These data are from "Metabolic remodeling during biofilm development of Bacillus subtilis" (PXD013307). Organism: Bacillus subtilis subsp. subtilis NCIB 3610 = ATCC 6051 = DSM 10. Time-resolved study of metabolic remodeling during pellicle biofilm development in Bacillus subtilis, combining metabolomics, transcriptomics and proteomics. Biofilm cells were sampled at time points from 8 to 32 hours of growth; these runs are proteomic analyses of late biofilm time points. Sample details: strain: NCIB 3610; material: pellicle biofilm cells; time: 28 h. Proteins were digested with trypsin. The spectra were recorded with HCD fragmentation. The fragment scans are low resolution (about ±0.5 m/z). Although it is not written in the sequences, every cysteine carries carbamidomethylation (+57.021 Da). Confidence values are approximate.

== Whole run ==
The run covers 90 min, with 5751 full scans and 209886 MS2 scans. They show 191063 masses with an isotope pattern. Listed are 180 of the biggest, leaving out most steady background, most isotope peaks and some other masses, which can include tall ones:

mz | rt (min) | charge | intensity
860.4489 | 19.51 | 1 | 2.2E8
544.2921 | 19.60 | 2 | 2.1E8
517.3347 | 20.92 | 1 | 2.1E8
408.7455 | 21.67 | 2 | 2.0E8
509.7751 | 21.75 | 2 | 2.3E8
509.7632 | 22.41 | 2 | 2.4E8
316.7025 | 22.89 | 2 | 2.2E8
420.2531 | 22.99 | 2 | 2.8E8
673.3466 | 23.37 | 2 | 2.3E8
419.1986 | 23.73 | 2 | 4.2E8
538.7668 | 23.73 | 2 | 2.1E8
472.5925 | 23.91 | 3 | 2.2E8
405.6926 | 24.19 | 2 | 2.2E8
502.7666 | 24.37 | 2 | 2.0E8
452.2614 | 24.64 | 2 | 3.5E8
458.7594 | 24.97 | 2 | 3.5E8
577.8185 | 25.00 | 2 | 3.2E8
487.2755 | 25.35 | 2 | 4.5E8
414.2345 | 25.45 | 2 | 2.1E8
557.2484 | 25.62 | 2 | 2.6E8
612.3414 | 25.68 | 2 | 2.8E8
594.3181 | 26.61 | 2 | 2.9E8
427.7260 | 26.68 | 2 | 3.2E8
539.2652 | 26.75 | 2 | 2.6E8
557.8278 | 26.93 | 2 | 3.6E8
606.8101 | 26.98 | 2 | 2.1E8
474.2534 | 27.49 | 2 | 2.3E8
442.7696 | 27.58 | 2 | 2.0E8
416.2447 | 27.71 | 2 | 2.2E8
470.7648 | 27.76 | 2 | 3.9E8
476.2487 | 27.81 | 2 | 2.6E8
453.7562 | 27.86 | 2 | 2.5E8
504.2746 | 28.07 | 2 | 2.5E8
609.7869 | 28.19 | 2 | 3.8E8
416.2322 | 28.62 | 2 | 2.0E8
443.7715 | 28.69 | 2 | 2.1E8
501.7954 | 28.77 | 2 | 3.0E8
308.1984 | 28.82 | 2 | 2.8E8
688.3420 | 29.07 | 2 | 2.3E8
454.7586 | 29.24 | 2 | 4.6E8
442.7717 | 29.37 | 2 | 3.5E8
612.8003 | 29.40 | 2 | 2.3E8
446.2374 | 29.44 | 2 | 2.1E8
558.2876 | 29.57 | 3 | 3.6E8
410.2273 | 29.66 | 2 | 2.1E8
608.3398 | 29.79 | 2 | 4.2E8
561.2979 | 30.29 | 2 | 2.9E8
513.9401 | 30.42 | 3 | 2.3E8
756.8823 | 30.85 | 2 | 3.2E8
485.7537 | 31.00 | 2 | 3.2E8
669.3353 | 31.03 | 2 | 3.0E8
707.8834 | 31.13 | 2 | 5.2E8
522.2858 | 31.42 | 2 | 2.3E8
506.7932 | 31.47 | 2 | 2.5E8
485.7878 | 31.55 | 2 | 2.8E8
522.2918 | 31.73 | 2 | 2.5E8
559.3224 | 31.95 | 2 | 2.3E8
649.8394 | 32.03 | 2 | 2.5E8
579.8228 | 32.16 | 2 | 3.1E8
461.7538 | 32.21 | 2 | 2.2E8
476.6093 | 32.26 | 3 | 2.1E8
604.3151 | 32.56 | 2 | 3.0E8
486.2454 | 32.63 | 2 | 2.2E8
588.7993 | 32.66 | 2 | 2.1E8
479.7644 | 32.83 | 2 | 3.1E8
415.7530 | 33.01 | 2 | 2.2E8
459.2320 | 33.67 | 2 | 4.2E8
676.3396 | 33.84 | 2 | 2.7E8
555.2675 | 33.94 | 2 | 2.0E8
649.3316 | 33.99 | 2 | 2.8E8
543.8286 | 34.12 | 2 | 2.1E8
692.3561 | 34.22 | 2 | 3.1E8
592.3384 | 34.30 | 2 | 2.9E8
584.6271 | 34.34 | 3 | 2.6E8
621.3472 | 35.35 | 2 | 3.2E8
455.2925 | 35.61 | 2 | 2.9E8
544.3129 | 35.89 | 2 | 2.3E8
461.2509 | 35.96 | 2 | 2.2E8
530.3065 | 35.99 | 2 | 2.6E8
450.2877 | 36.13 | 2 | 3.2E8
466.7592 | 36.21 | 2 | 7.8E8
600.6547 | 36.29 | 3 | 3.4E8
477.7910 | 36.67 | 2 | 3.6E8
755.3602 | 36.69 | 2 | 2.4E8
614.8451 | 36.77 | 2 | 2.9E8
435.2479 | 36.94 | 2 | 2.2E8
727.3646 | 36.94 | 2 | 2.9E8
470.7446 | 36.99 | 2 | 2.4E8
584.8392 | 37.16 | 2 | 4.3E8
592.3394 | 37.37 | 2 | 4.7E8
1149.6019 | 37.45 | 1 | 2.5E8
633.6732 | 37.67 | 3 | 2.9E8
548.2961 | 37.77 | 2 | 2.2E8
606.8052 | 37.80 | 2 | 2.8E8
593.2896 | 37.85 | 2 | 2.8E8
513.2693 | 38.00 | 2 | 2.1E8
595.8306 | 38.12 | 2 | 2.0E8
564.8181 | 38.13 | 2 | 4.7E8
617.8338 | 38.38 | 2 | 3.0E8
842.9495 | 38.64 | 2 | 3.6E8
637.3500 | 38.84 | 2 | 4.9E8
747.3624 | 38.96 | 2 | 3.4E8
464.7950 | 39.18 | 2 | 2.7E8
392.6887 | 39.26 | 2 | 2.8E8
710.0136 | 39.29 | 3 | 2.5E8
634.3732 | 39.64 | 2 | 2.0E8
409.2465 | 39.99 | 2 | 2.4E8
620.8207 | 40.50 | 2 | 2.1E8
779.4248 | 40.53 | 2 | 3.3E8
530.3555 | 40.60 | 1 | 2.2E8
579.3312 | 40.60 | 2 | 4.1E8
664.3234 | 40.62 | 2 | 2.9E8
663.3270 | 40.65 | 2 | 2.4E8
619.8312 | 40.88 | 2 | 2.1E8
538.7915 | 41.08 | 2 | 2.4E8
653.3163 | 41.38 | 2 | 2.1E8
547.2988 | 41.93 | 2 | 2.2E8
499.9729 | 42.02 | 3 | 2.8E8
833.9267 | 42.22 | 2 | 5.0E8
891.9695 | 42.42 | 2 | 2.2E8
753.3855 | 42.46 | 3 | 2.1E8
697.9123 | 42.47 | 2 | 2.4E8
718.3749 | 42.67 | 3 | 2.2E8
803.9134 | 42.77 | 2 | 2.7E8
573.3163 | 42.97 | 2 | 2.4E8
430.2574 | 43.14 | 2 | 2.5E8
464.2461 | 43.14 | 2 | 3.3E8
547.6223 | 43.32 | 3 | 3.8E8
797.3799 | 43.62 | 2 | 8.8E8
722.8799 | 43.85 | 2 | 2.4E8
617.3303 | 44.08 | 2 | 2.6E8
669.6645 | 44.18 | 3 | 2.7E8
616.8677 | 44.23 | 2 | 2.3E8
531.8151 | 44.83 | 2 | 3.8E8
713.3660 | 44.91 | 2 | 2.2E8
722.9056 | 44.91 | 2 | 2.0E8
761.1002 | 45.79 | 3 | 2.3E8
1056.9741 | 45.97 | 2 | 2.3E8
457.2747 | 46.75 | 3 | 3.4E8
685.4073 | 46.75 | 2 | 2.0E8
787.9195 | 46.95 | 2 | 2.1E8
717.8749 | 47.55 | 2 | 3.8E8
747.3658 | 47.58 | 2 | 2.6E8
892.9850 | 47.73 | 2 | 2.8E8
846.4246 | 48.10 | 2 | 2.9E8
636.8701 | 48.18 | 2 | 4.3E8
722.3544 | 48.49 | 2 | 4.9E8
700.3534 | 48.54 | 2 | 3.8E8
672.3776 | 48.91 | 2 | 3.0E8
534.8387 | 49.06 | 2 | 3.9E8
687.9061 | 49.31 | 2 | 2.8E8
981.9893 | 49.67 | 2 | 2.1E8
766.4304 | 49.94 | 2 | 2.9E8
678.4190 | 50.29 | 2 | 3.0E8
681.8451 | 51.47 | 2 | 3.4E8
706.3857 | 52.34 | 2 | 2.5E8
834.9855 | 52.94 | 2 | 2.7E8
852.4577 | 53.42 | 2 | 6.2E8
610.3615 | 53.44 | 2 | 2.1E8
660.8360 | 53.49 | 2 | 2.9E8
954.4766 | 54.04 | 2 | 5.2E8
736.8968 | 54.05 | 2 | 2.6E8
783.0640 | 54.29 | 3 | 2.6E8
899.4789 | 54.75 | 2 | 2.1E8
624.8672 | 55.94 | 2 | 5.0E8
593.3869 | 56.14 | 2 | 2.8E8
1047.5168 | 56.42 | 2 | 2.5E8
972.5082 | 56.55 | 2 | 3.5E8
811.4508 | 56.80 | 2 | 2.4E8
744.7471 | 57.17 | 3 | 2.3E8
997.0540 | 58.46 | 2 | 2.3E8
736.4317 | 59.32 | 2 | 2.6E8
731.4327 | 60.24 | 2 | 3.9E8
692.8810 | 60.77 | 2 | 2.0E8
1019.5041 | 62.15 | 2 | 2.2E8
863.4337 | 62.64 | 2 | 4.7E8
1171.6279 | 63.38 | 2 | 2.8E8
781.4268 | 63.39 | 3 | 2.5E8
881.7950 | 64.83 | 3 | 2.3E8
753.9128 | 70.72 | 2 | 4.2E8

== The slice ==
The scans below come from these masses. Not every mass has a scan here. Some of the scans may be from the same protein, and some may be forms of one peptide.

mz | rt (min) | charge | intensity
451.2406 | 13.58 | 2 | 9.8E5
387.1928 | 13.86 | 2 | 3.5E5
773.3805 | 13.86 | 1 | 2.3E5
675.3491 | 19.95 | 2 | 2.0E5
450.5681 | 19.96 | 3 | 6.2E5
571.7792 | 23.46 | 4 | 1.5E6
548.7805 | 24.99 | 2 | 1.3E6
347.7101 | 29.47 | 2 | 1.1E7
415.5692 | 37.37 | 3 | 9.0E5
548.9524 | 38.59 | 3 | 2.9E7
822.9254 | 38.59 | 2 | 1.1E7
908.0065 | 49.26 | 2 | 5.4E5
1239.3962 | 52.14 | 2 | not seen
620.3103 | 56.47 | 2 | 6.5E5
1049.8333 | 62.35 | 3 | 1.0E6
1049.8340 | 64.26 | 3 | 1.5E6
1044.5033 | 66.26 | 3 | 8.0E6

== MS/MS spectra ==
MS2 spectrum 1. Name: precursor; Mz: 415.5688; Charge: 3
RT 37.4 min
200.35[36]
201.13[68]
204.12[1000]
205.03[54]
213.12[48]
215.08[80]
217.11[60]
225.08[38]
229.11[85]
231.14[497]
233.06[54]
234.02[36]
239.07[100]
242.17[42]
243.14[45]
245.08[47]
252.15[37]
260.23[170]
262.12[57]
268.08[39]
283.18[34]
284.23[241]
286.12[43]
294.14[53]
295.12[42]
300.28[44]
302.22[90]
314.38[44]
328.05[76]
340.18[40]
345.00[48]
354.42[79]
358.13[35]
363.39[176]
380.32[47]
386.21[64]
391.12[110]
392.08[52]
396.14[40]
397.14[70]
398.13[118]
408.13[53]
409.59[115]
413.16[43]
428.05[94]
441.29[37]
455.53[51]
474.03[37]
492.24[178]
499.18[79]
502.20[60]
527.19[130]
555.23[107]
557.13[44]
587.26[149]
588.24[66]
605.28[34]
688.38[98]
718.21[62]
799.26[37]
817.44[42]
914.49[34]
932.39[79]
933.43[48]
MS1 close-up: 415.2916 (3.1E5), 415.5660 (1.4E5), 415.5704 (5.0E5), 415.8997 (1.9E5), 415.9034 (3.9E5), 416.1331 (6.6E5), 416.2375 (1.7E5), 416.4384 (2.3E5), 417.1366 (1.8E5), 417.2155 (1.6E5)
Possible peptides:
#1 AKLDET[Dehydrated]LTMLK	0.70
#2 AKLDETLT[Dehydrated]MLK	0.15
These differ only in where the modification sits.
Annotation for the leading candidate: y2 = 260.23, y3 = 391.12, y4 = 492.24, y5 = 605.28, y6 = 688.38, y7 = 817.44, y8 = 932.39, b4²⁺ = 215.08, y2-H2O = 242.17, y2-NH3 = 243.14, b4 or b8²⁺ = 428.05, y10²⁺ or y5-H2O = 587.26, y8 M+1 = 933.43

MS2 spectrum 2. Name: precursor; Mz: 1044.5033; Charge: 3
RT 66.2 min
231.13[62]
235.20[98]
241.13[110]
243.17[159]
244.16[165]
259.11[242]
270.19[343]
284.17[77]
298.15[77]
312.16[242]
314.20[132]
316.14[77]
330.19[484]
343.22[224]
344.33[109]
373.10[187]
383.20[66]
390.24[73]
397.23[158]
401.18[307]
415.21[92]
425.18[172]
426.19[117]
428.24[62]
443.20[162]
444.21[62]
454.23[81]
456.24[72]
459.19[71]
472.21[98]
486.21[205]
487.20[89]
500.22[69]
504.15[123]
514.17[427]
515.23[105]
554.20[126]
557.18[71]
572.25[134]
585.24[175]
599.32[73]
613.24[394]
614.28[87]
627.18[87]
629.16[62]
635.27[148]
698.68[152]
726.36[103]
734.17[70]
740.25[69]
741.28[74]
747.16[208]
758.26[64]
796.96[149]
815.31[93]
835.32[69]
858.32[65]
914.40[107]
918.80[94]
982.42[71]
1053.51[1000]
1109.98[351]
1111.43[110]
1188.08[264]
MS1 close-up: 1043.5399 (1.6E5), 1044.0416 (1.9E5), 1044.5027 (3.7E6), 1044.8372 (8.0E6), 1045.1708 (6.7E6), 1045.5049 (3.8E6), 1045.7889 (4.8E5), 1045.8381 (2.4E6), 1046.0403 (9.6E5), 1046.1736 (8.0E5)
Possible peptides:
#1 EEALEWGVLPGDMIVPHFEFTVMNNEK	0.99
Annotation: y3 = 390.24, y4 = 504.15, y5 = 635.27, y7 = 835.32, y8 = 982.42, y9 = 1111.43, y15²⁺ = 918.80, y19²⁺ = 1109.98, y21²⁺ = 1188.08, b2 = 259.11, b3 = 330.19, b4 = 443.20, b5 = 572.25, b6 = 758.26, b7 = 815.31, b8 = 914.40, y4-H2O = 486.21, b2-H2O = 241.13, b3-H2O = 312.16, b4-H2O = 425.18, b5-H2O = 554.20, a2 = 231.13, a4 = 415.21, b4 M+1 = 444.21

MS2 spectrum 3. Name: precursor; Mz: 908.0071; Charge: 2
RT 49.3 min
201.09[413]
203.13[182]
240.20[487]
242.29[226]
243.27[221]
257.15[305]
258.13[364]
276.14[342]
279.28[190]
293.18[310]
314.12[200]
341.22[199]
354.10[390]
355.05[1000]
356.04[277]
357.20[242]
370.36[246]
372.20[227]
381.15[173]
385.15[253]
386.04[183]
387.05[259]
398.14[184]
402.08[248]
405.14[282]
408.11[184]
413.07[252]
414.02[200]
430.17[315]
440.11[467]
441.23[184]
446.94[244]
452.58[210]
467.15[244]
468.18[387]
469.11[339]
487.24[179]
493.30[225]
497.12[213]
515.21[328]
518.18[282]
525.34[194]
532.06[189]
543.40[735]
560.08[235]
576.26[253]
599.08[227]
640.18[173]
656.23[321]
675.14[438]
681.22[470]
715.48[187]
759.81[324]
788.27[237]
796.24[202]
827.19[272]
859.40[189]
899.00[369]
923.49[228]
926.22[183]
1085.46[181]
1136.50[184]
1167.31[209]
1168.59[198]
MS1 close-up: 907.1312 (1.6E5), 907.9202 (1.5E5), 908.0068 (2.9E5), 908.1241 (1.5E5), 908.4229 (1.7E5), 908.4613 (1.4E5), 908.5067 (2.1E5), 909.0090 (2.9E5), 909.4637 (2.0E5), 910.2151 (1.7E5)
Possible peptides: no confident match

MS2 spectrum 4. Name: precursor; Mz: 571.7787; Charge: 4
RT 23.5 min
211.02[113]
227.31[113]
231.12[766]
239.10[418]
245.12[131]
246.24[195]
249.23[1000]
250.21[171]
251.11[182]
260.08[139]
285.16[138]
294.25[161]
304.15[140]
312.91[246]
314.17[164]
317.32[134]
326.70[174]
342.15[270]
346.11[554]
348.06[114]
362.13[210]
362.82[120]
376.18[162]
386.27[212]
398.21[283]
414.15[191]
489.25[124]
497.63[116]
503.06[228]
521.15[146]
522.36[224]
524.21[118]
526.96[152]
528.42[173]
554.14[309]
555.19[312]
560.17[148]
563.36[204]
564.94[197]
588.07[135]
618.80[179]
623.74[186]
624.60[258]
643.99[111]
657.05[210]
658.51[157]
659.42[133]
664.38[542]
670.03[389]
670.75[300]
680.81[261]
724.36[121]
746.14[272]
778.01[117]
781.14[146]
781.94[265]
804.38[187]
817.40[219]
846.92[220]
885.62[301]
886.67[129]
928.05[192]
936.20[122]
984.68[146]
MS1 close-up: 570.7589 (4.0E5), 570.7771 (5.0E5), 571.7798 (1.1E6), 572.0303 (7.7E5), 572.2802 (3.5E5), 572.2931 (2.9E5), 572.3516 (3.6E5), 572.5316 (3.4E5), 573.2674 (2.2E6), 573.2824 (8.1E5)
Possible peptides:
#1 YIHTHAAMLHRDDYENAVK	0.99
Annotation: y2 = 246.24, y3 = 317.32, y5 = 560.17, y9²⁺ = 555.19, y10²⁺ = 623.74, y12²⁺ = 746.14, y15²⁺ = 885.62, y16²⁺ = 936.20, y17³⁺ = 670.03, b3 = 414.15, b5²⁺ = 326.70, b16²⁺ = 984.68, a2 = 249.23, a3 = 386.27

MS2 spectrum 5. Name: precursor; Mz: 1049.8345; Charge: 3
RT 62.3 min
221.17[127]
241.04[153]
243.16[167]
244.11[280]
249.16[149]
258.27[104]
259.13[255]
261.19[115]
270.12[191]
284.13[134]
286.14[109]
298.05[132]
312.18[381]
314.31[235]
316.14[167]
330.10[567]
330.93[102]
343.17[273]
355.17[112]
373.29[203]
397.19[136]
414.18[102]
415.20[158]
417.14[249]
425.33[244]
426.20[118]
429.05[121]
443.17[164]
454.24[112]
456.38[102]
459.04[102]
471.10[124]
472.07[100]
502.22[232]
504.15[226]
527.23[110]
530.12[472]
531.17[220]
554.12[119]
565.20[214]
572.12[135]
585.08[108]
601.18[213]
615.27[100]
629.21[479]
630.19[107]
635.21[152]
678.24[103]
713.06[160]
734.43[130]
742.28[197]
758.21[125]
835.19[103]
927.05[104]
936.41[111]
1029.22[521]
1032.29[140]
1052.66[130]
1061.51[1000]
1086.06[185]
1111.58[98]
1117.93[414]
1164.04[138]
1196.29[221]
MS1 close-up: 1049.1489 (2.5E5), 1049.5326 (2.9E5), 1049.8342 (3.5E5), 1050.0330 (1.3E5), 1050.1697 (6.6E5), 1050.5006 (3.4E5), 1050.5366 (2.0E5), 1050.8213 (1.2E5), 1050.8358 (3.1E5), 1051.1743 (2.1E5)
Relative to scan 2, this peptide measures about 15.99 Da heavier. Recurring here: scan 2's b3, b4, b5, b6, y4, y5, y7 and y9. Moved by the same mass, divided by the ion's charge: scan 2's y19²⁺ to 1117.93.
Possible peptides:
#1 EEALEWGVLPGDM[Oxidation]IVPHFEFTVMNNEK	0.90
Annotation: y4 = 504.15, y5 = 635.21, y6 = 734.43, y7 = 835.19, y9 = 1111.58, y19²⁺ = 1117.93, b3 = 330.10, b4 = 443.17, b5 = 572.12, b6 = 758.21, b2-H2O = 241.04, b3-H2O = 312.18, b2 or y2-NH3 = 259.13

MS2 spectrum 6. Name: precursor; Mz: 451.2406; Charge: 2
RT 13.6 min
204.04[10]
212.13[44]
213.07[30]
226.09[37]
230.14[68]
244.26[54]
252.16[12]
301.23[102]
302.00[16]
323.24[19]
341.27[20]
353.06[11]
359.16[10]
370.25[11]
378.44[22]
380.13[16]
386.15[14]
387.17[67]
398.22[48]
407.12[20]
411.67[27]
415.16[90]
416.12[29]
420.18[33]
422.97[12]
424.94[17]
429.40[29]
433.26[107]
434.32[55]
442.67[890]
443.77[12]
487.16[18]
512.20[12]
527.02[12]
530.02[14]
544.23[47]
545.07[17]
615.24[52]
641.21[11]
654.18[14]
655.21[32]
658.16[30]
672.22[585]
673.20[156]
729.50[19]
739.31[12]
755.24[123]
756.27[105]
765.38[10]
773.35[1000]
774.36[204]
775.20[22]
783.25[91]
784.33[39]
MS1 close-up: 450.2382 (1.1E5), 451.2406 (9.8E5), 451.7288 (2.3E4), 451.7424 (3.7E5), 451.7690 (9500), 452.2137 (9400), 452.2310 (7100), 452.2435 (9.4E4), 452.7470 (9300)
Possible peptides:
#1 KTGAENGPK	0.99
Annotation: y3 = 301.23, y4 = 415.16, y5 = 544.23, y6 = 615.24, y7 = 672.22, y8 = 773.35, y8²⁺ = 387.17, b2 = 230.14, b7 = 658.16, b8 = 755.24, y2-H2O = 226.09, y4-NH3 = 398.22, y7-NH3 = 655.21, b2-H2O = 212.13, b4-NH3 = 341.27, parent-H2O²⁺ = 442.67, y4 M+1 = 416.12, y5 M+1 = 545.07, y7 M+1 = 673.20, y8 M+1 = 774.36

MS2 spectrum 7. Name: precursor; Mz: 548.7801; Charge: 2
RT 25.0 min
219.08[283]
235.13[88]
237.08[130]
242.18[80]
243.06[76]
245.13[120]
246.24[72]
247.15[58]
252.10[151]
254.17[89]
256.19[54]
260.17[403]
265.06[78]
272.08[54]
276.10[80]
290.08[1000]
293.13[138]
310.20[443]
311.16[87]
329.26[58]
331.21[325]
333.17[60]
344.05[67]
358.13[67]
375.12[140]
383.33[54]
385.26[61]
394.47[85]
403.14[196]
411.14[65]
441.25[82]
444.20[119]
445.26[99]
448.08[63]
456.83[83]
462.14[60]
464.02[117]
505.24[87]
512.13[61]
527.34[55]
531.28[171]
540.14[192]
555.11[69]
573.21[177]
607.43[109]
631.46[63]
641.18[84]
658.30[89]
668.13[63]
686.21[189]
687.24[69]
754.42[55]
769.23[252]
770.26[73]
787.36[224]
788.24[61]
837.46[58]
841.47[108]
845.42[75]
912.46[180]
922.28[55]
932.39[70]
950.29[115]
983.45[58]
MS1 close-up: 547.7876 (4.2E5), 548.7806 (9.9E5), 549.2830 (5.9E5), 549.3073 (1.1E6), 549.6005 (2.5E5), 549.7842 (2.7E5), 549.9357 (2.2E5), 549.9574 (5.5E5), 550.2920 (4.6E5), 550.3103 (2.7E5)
Possible peptides:
#1 KTVDEITYQ	0.85
Annotation: y2 = 310.20, y3 = 411.14, b3 = 329.26, b4 = 444.20, b5 = 573.21, b6 = 686.21, b7 = 787.36, y2-NH3 = 293.13, b5-H2O = 555.11, b7-H2O = 769.23, b8-H2O = 932.39, b8 or y8-H2O = 950.29, b6 M+1 = 687.24, b7 M+1 = 788.24

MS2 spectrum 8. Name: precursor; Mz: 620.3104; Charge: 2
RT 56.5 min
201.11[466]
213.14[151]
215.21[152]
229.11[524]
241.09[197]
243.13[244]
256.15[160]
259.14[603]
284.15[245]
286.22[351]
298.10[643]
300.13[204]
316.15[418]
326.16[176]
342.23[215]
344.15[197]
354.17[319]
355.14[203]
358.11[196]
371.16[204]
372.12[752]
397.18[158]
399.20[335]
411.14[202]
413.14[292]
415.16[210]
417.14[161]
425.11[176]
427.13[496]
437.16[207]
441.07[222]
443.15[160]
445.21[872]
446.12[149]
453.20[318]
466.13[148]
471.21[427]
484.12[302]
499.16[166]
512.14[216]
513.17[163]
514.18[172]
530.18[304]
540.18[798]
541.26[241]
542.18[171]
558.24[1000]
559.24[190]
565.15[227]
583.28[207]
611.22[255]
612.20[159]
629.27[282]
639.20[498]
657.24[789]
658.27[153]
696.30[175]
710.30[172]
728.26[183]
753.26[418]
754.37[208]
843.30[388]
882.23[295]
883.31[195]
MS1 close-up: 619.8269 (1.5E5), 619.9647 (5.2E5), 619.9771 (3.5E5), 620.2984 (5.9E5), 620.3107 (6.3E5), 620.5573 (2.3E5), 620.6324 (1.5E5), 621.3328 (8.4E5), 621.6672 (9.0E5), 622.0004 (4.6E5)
Possible peptides: unidentified

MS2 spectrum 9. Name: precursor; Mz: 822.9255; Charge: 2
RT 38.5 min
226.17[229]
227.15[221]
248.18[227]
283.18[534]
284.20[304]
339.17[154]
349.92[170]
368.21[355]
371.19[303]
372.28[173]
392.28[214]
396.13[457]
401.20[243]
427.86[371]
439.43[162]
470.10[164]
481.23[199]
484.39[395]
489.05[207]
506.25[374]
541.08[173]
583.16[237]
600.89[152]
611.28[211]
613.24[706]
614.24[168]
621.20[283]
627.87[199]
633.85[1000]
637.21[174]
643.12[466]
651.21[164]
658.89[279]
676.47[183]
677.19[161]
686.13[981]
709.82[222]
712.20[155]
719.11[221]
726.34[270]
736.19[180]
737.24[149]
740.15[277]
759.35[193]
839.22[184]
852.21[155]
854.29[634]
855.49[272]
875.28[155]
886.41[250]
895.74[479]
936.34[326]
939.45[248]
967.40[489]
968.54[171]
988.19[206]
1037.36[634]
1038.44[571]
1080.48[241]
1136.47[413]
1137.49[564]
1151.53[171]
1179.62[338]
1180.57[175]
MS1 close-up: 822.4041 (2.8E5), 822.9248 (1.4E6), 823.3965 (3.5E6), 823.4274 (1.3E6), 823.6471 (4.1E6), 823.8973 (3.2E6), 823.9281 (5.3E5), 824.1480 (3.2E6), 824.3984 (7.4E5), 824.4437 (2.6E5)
Possible peptides:
#1 GPQIIVYDASMVSHK	0.99
Annotation: y3 = 371.19, y4 = 470.10, y7 = 759.35, y9 = 1037.36, y10 = 1136.47, b3 = 283.18, b4 = 396.13, b8 = 886.41, b9-H2O = 939.45, a4 = 368.21, a5 = 481.23

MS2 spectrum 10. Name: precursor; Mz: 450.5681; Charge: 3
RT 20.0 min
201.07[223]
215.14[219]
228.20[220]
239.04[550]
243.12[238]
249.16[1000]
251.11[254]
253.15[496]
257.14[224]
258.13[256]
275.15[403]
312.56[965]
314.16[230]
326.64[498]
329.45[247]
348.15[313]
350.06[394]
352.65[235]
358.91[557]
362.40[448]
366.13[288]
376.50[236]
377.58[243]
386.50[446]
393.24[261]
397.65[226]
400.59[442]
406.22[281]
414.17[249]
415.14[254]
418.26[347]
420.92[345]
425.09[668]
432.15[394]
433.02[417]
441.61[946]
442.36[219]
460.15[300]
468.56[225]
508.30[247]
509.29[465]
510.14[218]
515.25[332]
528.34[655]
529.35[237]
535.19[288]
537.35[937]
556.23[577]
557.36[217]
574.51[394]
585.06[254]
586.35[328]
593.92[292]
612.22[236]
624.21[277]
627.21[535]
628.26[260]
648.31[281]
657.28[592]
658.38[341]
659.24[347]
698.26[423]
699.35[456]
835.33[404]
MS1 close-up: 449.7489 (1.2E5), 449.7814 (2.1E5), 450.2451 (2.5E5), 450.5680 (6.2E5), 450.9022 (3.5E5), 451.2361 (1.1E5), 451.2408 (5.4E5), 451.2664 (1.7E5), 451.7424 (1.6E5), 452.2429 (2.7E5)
Against scan 4, this peptide measures about 934.40 Da lighter. Shared peaks include that scan's b3 and b5²⁺. Shifted by that mass, divided by the ion's charge: that scan's y15²⁺ to 418.26 (y7²⁺ here), y16²⁺ to 468.56 (y8²⁺ here).
Possible peptides:
#1 YIHTHAAMLHR	0.99
Annotation: y3 = 425.09, y4 = 556.23, y5 = 627.21, y5²⁺ = 314.16, y6 = 698.26, y6²⁺ = 350.06, y7 = 835.33, y7²⁺ = 418.26, y8²⁺ = 468.56, y9²⁺ = 537.35, y10²⁺ = 593.92, b3 = 414.17, b4 = 515.25, b4²⁺ = 258.13, b5²⁺ = 326.64, b6²⁺ = 362.40, b7²⁺ = 397.65, a2 = 249.16, y4 M+1 = 557.36, y5 M+1 = 628.26

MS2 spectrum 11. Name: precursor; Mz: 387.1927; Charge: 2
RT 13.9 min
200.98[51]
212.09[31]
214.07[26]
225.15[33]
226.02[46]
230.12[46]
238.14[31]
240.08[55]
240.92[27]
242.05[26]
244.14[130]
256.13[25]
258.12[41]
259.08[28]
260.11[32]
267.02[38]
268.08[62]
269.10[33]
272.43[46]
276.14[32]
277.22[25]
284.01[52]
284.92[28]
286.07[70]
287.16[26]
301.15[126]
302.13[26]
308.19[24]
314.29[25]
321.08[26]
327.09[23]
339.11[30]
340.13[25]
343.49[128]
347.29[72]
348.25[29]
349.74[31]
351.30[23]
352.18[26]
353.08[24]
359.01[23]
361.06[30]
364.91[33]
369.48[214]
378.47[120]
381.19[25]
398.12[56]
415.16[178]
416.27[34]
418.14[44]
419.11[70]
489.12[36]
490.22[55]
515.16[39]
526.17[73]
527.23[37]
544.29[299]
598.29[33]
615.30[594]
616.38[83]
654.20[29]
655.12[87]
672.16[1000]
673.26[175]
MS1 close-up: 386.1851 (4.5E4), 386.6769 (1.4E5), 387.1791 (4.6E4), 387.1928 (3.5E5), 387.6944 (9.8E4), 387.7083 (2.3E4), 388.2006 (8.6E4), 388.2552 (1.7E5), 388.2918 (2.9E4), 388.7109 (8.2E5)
Compared with scan 6, the neutral mass is about 128.10 Da lighter. Recurring here: that scan's y3, y4, y5, y6 and y7.
Possible peptides:
#1 TGAENGPK	0.99
Annotation: y2 = 244.14, y3 = 301.15, y4 = 415.16, y5 = 544.29, y6 = 615.30, y7 = 672.16, b3 = 230.12, y6-NH3 = 598.29, b3-H2O = 212.09, parent-H2O²⁺ = 378.47, y4 M+1 = 416.27, y6 M+1 = 616.38, y7 M+1 = 673.26

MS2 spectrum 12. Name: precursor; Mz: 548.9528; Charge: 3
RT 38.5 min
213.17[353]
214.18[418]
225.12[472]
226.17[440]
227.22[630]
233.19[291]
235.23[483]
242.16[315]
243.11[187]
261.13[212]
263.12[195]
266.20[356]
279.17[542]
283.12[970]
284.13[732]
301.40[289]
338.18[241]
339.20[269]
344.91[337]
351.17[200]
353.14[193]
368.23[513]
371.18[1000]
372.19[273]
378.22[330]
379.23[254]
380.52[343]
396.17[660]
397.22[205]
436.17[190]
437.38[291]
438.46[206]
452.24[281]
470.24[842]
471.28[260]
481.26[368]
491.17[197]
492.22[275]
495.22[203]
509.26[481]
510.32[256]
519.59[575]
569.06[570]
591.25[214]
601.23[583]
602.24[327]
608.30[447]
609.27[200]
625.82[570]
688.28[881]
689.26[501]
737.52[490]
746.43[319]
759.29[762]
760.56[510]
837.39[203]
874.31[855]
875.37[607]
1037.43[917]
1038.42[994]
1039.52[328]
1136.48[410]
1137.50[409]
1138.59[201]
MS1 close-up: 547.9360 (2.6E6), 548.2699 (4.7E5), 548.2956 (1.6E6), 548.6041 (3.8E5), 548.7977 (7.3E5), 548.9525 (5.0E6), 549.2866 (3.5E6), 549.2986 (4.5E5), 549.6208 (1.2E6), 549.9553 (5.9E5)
The same neutral mass as scan 9, at another charge and at about the same time. The peaks in common include that scan's b3, b4, y3, y4, y7, y9 and y10.
Possible peptides:
#1 GPQIIVYDASMVSHK	0.99
Annotation: y2 = 284.13, y3 = 371.18, y4 = 470.24, y5 = 601.23, y5²⁺ = 301.40, y6 = 688.28, y7 = 759.29, y7²⁺ = 380.52, y8 = 874.31, y9 = 1037.43, y9²⁺ = 519.59, y10 = 1136.48, y10²⁺ = 569.06, b3 = 283.12, b4 = 396.17, b5 = 509.26, b6 = 608.30, y3-H2O = 353.14, y4-H2O = 452.24, b5-H2O = 491.17, b5-NH3 = 492.22, b6-NH3 = 591.25, y3 M+1 = 372.19, b4 M+1 = 397.22, y4 M+1 = 471.28, b6 M+1 = 609.27, y6 M+1 = 689.26, y8 M+1 = 875.37

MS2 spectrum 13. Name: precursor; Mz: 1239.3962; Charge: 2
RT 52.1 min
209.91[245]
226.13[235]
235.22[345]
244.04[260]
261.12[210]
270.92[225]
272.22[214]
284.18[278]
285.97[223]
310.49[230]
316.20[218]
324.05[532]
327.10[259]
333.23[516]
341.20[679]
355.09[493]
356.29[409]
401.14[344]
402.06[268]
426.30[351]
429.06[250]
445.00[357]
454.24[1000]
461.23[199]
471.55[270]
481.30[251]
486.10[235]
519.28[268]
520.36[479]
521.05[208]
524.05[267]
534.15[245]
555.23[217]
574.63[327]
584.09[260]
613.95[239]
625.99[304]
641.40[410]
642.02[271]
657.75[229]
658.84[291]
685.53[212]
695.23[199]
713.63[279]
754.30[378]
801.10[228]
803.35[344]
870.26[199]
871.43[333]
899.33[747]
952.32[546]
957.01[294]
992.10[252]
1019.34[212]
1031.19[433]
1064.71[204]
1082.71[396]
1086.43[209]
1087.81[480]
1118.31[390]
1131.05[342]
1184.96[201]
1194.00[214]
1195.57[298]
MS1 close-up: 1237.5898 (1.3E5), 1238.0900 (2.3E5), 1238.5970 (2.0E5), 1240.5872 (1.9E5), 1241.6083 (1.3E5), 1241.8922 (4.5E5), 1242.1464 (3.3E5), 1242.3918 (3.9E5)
Possible peptides: unknown

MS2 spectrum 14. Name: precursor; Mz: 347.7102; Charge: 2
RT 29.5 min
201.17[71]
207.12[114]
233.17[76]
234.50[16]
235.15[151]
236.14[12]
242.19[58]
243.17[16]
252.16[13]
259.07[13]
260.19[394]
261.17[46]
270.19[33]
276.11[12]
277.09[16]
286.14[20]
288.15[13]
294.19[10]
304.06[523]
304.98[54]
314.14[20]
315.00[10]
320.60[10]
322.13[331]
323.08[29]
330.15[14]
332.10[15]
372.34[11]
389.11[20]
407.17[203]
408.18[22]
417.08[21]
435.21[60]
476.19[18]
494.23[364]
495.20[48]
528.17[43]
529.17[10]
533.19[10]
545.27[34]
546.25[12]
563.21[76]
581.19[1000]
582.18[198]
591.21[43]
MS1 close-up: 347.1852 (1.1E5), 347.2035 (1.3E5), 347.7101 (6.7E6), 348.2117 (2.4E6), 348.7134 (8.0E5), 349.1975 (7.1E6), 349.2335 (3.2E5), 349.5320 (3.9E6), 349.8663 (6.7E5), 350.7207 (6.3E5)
Possible peptides: none found

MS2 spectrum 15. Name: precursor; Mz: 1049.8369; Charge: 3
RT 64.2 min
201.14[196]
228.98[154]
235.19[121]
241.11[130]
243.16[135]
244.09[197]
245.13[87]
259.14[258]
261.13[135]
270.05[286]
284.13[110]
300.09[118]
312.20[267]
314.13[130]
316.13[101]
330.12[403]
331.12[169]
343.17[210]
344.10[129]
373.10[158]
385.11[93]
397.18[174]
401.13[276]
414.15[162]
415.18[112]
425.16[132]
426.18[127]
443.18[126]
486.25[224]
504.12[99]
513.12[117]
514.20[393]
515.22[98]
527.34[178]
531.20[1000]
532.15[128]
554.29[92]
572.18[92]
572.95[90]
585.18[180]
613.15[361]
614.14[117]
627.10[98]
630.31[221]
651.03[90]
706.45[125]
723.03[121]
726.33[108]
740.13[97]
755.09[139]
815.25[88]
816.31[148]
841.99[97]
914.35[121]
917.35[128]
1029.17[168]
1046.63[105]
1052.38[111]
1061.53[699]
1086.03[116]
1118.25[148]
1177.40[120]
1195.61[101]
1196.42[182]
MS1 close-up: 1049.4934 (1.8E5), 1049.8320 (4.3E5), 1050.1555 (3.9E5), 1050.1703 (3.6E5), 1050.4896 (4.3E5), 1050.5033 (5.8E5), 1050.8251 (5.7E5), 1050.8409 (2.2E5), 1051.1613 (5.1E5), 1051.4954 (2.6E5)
The same precursor as scan 5, but 2 min later. A modification may sit on another residue here, which would move the fragments between the two sites. The peaks in common include that scan's b3, b4, b5 and y4.
Possible peptides:
#1 EEALEWGVLPGDMIVPHFEFTVM[Oxidation]NNEK	0.85
Annotation: y4 = 504.12, y12²⁺ = 755.09, y21²⁺ = 1195.61, b2 = 259.14, b3 = 330.12, b4 = 443.18, b5 = 572.18, b7 = 815.25, b8 = 914.35, b9²⁺ = 514.20, y4-H2O = 486.25, b2-H2O = 241.11, b3-H2O = 312.20, b4-H2O = 425.16, b5-H2O = 554.29

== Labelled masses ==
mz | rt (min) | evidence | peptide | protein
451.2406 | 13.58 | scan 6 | KTGAENGPK | ysdC
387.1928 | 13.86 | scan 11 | TGAENGPK | ysdC
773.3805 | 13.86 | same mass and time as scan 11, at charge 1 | TGAENGPK | ysdC
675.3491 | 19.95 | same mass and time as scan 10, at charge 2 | YIHTHAAMLHR | ysdC
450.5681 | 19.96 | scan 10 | YIHTHAAMLHR | ysdC
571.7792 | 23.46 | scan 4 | YIHTHAAMLHRDDYENAVK | ysdC
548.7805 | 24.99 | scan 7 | KTVDEITYQ | ysdC
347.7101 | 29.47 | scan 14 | unknown | -
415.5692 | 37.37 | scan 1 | AKLDET[Dehydrated]LTMLK (site uncertain) | ysdC
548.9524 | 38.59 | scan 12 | GPQIIVYDASMVSHK | ysdC
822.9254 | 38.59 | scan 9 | GPQIIVYDASMVSHK | ysdC
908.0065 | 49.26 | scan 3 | unknown | -
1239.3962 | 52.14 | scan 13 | unknown | -
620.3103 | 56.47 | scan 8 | unknown | -
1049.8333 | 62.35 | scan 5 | EEALEWGVLPGDM[Oxidation]IVPHFEFTVMNNEK | ysdC
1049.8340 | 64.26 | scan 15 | EEALEWGVLPGDMIVPHFEFTVM[Oxidation]NNEK | ysdC
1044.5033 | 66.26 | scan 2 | EEALEWGVLPGDMIVPHFEFTVMNNEK | ysdC

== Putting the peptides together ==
- Scans 1, 2, 4, 5, 6, 7, 9, 10, 11, 12 and 15: 8 peptides of Putative aminopeptidase YsdC (ysdC, P94521). These scans cover residues 2-12, 54-62, 148-174, 259-273, 323-341 and 353-361 of its 361 residues.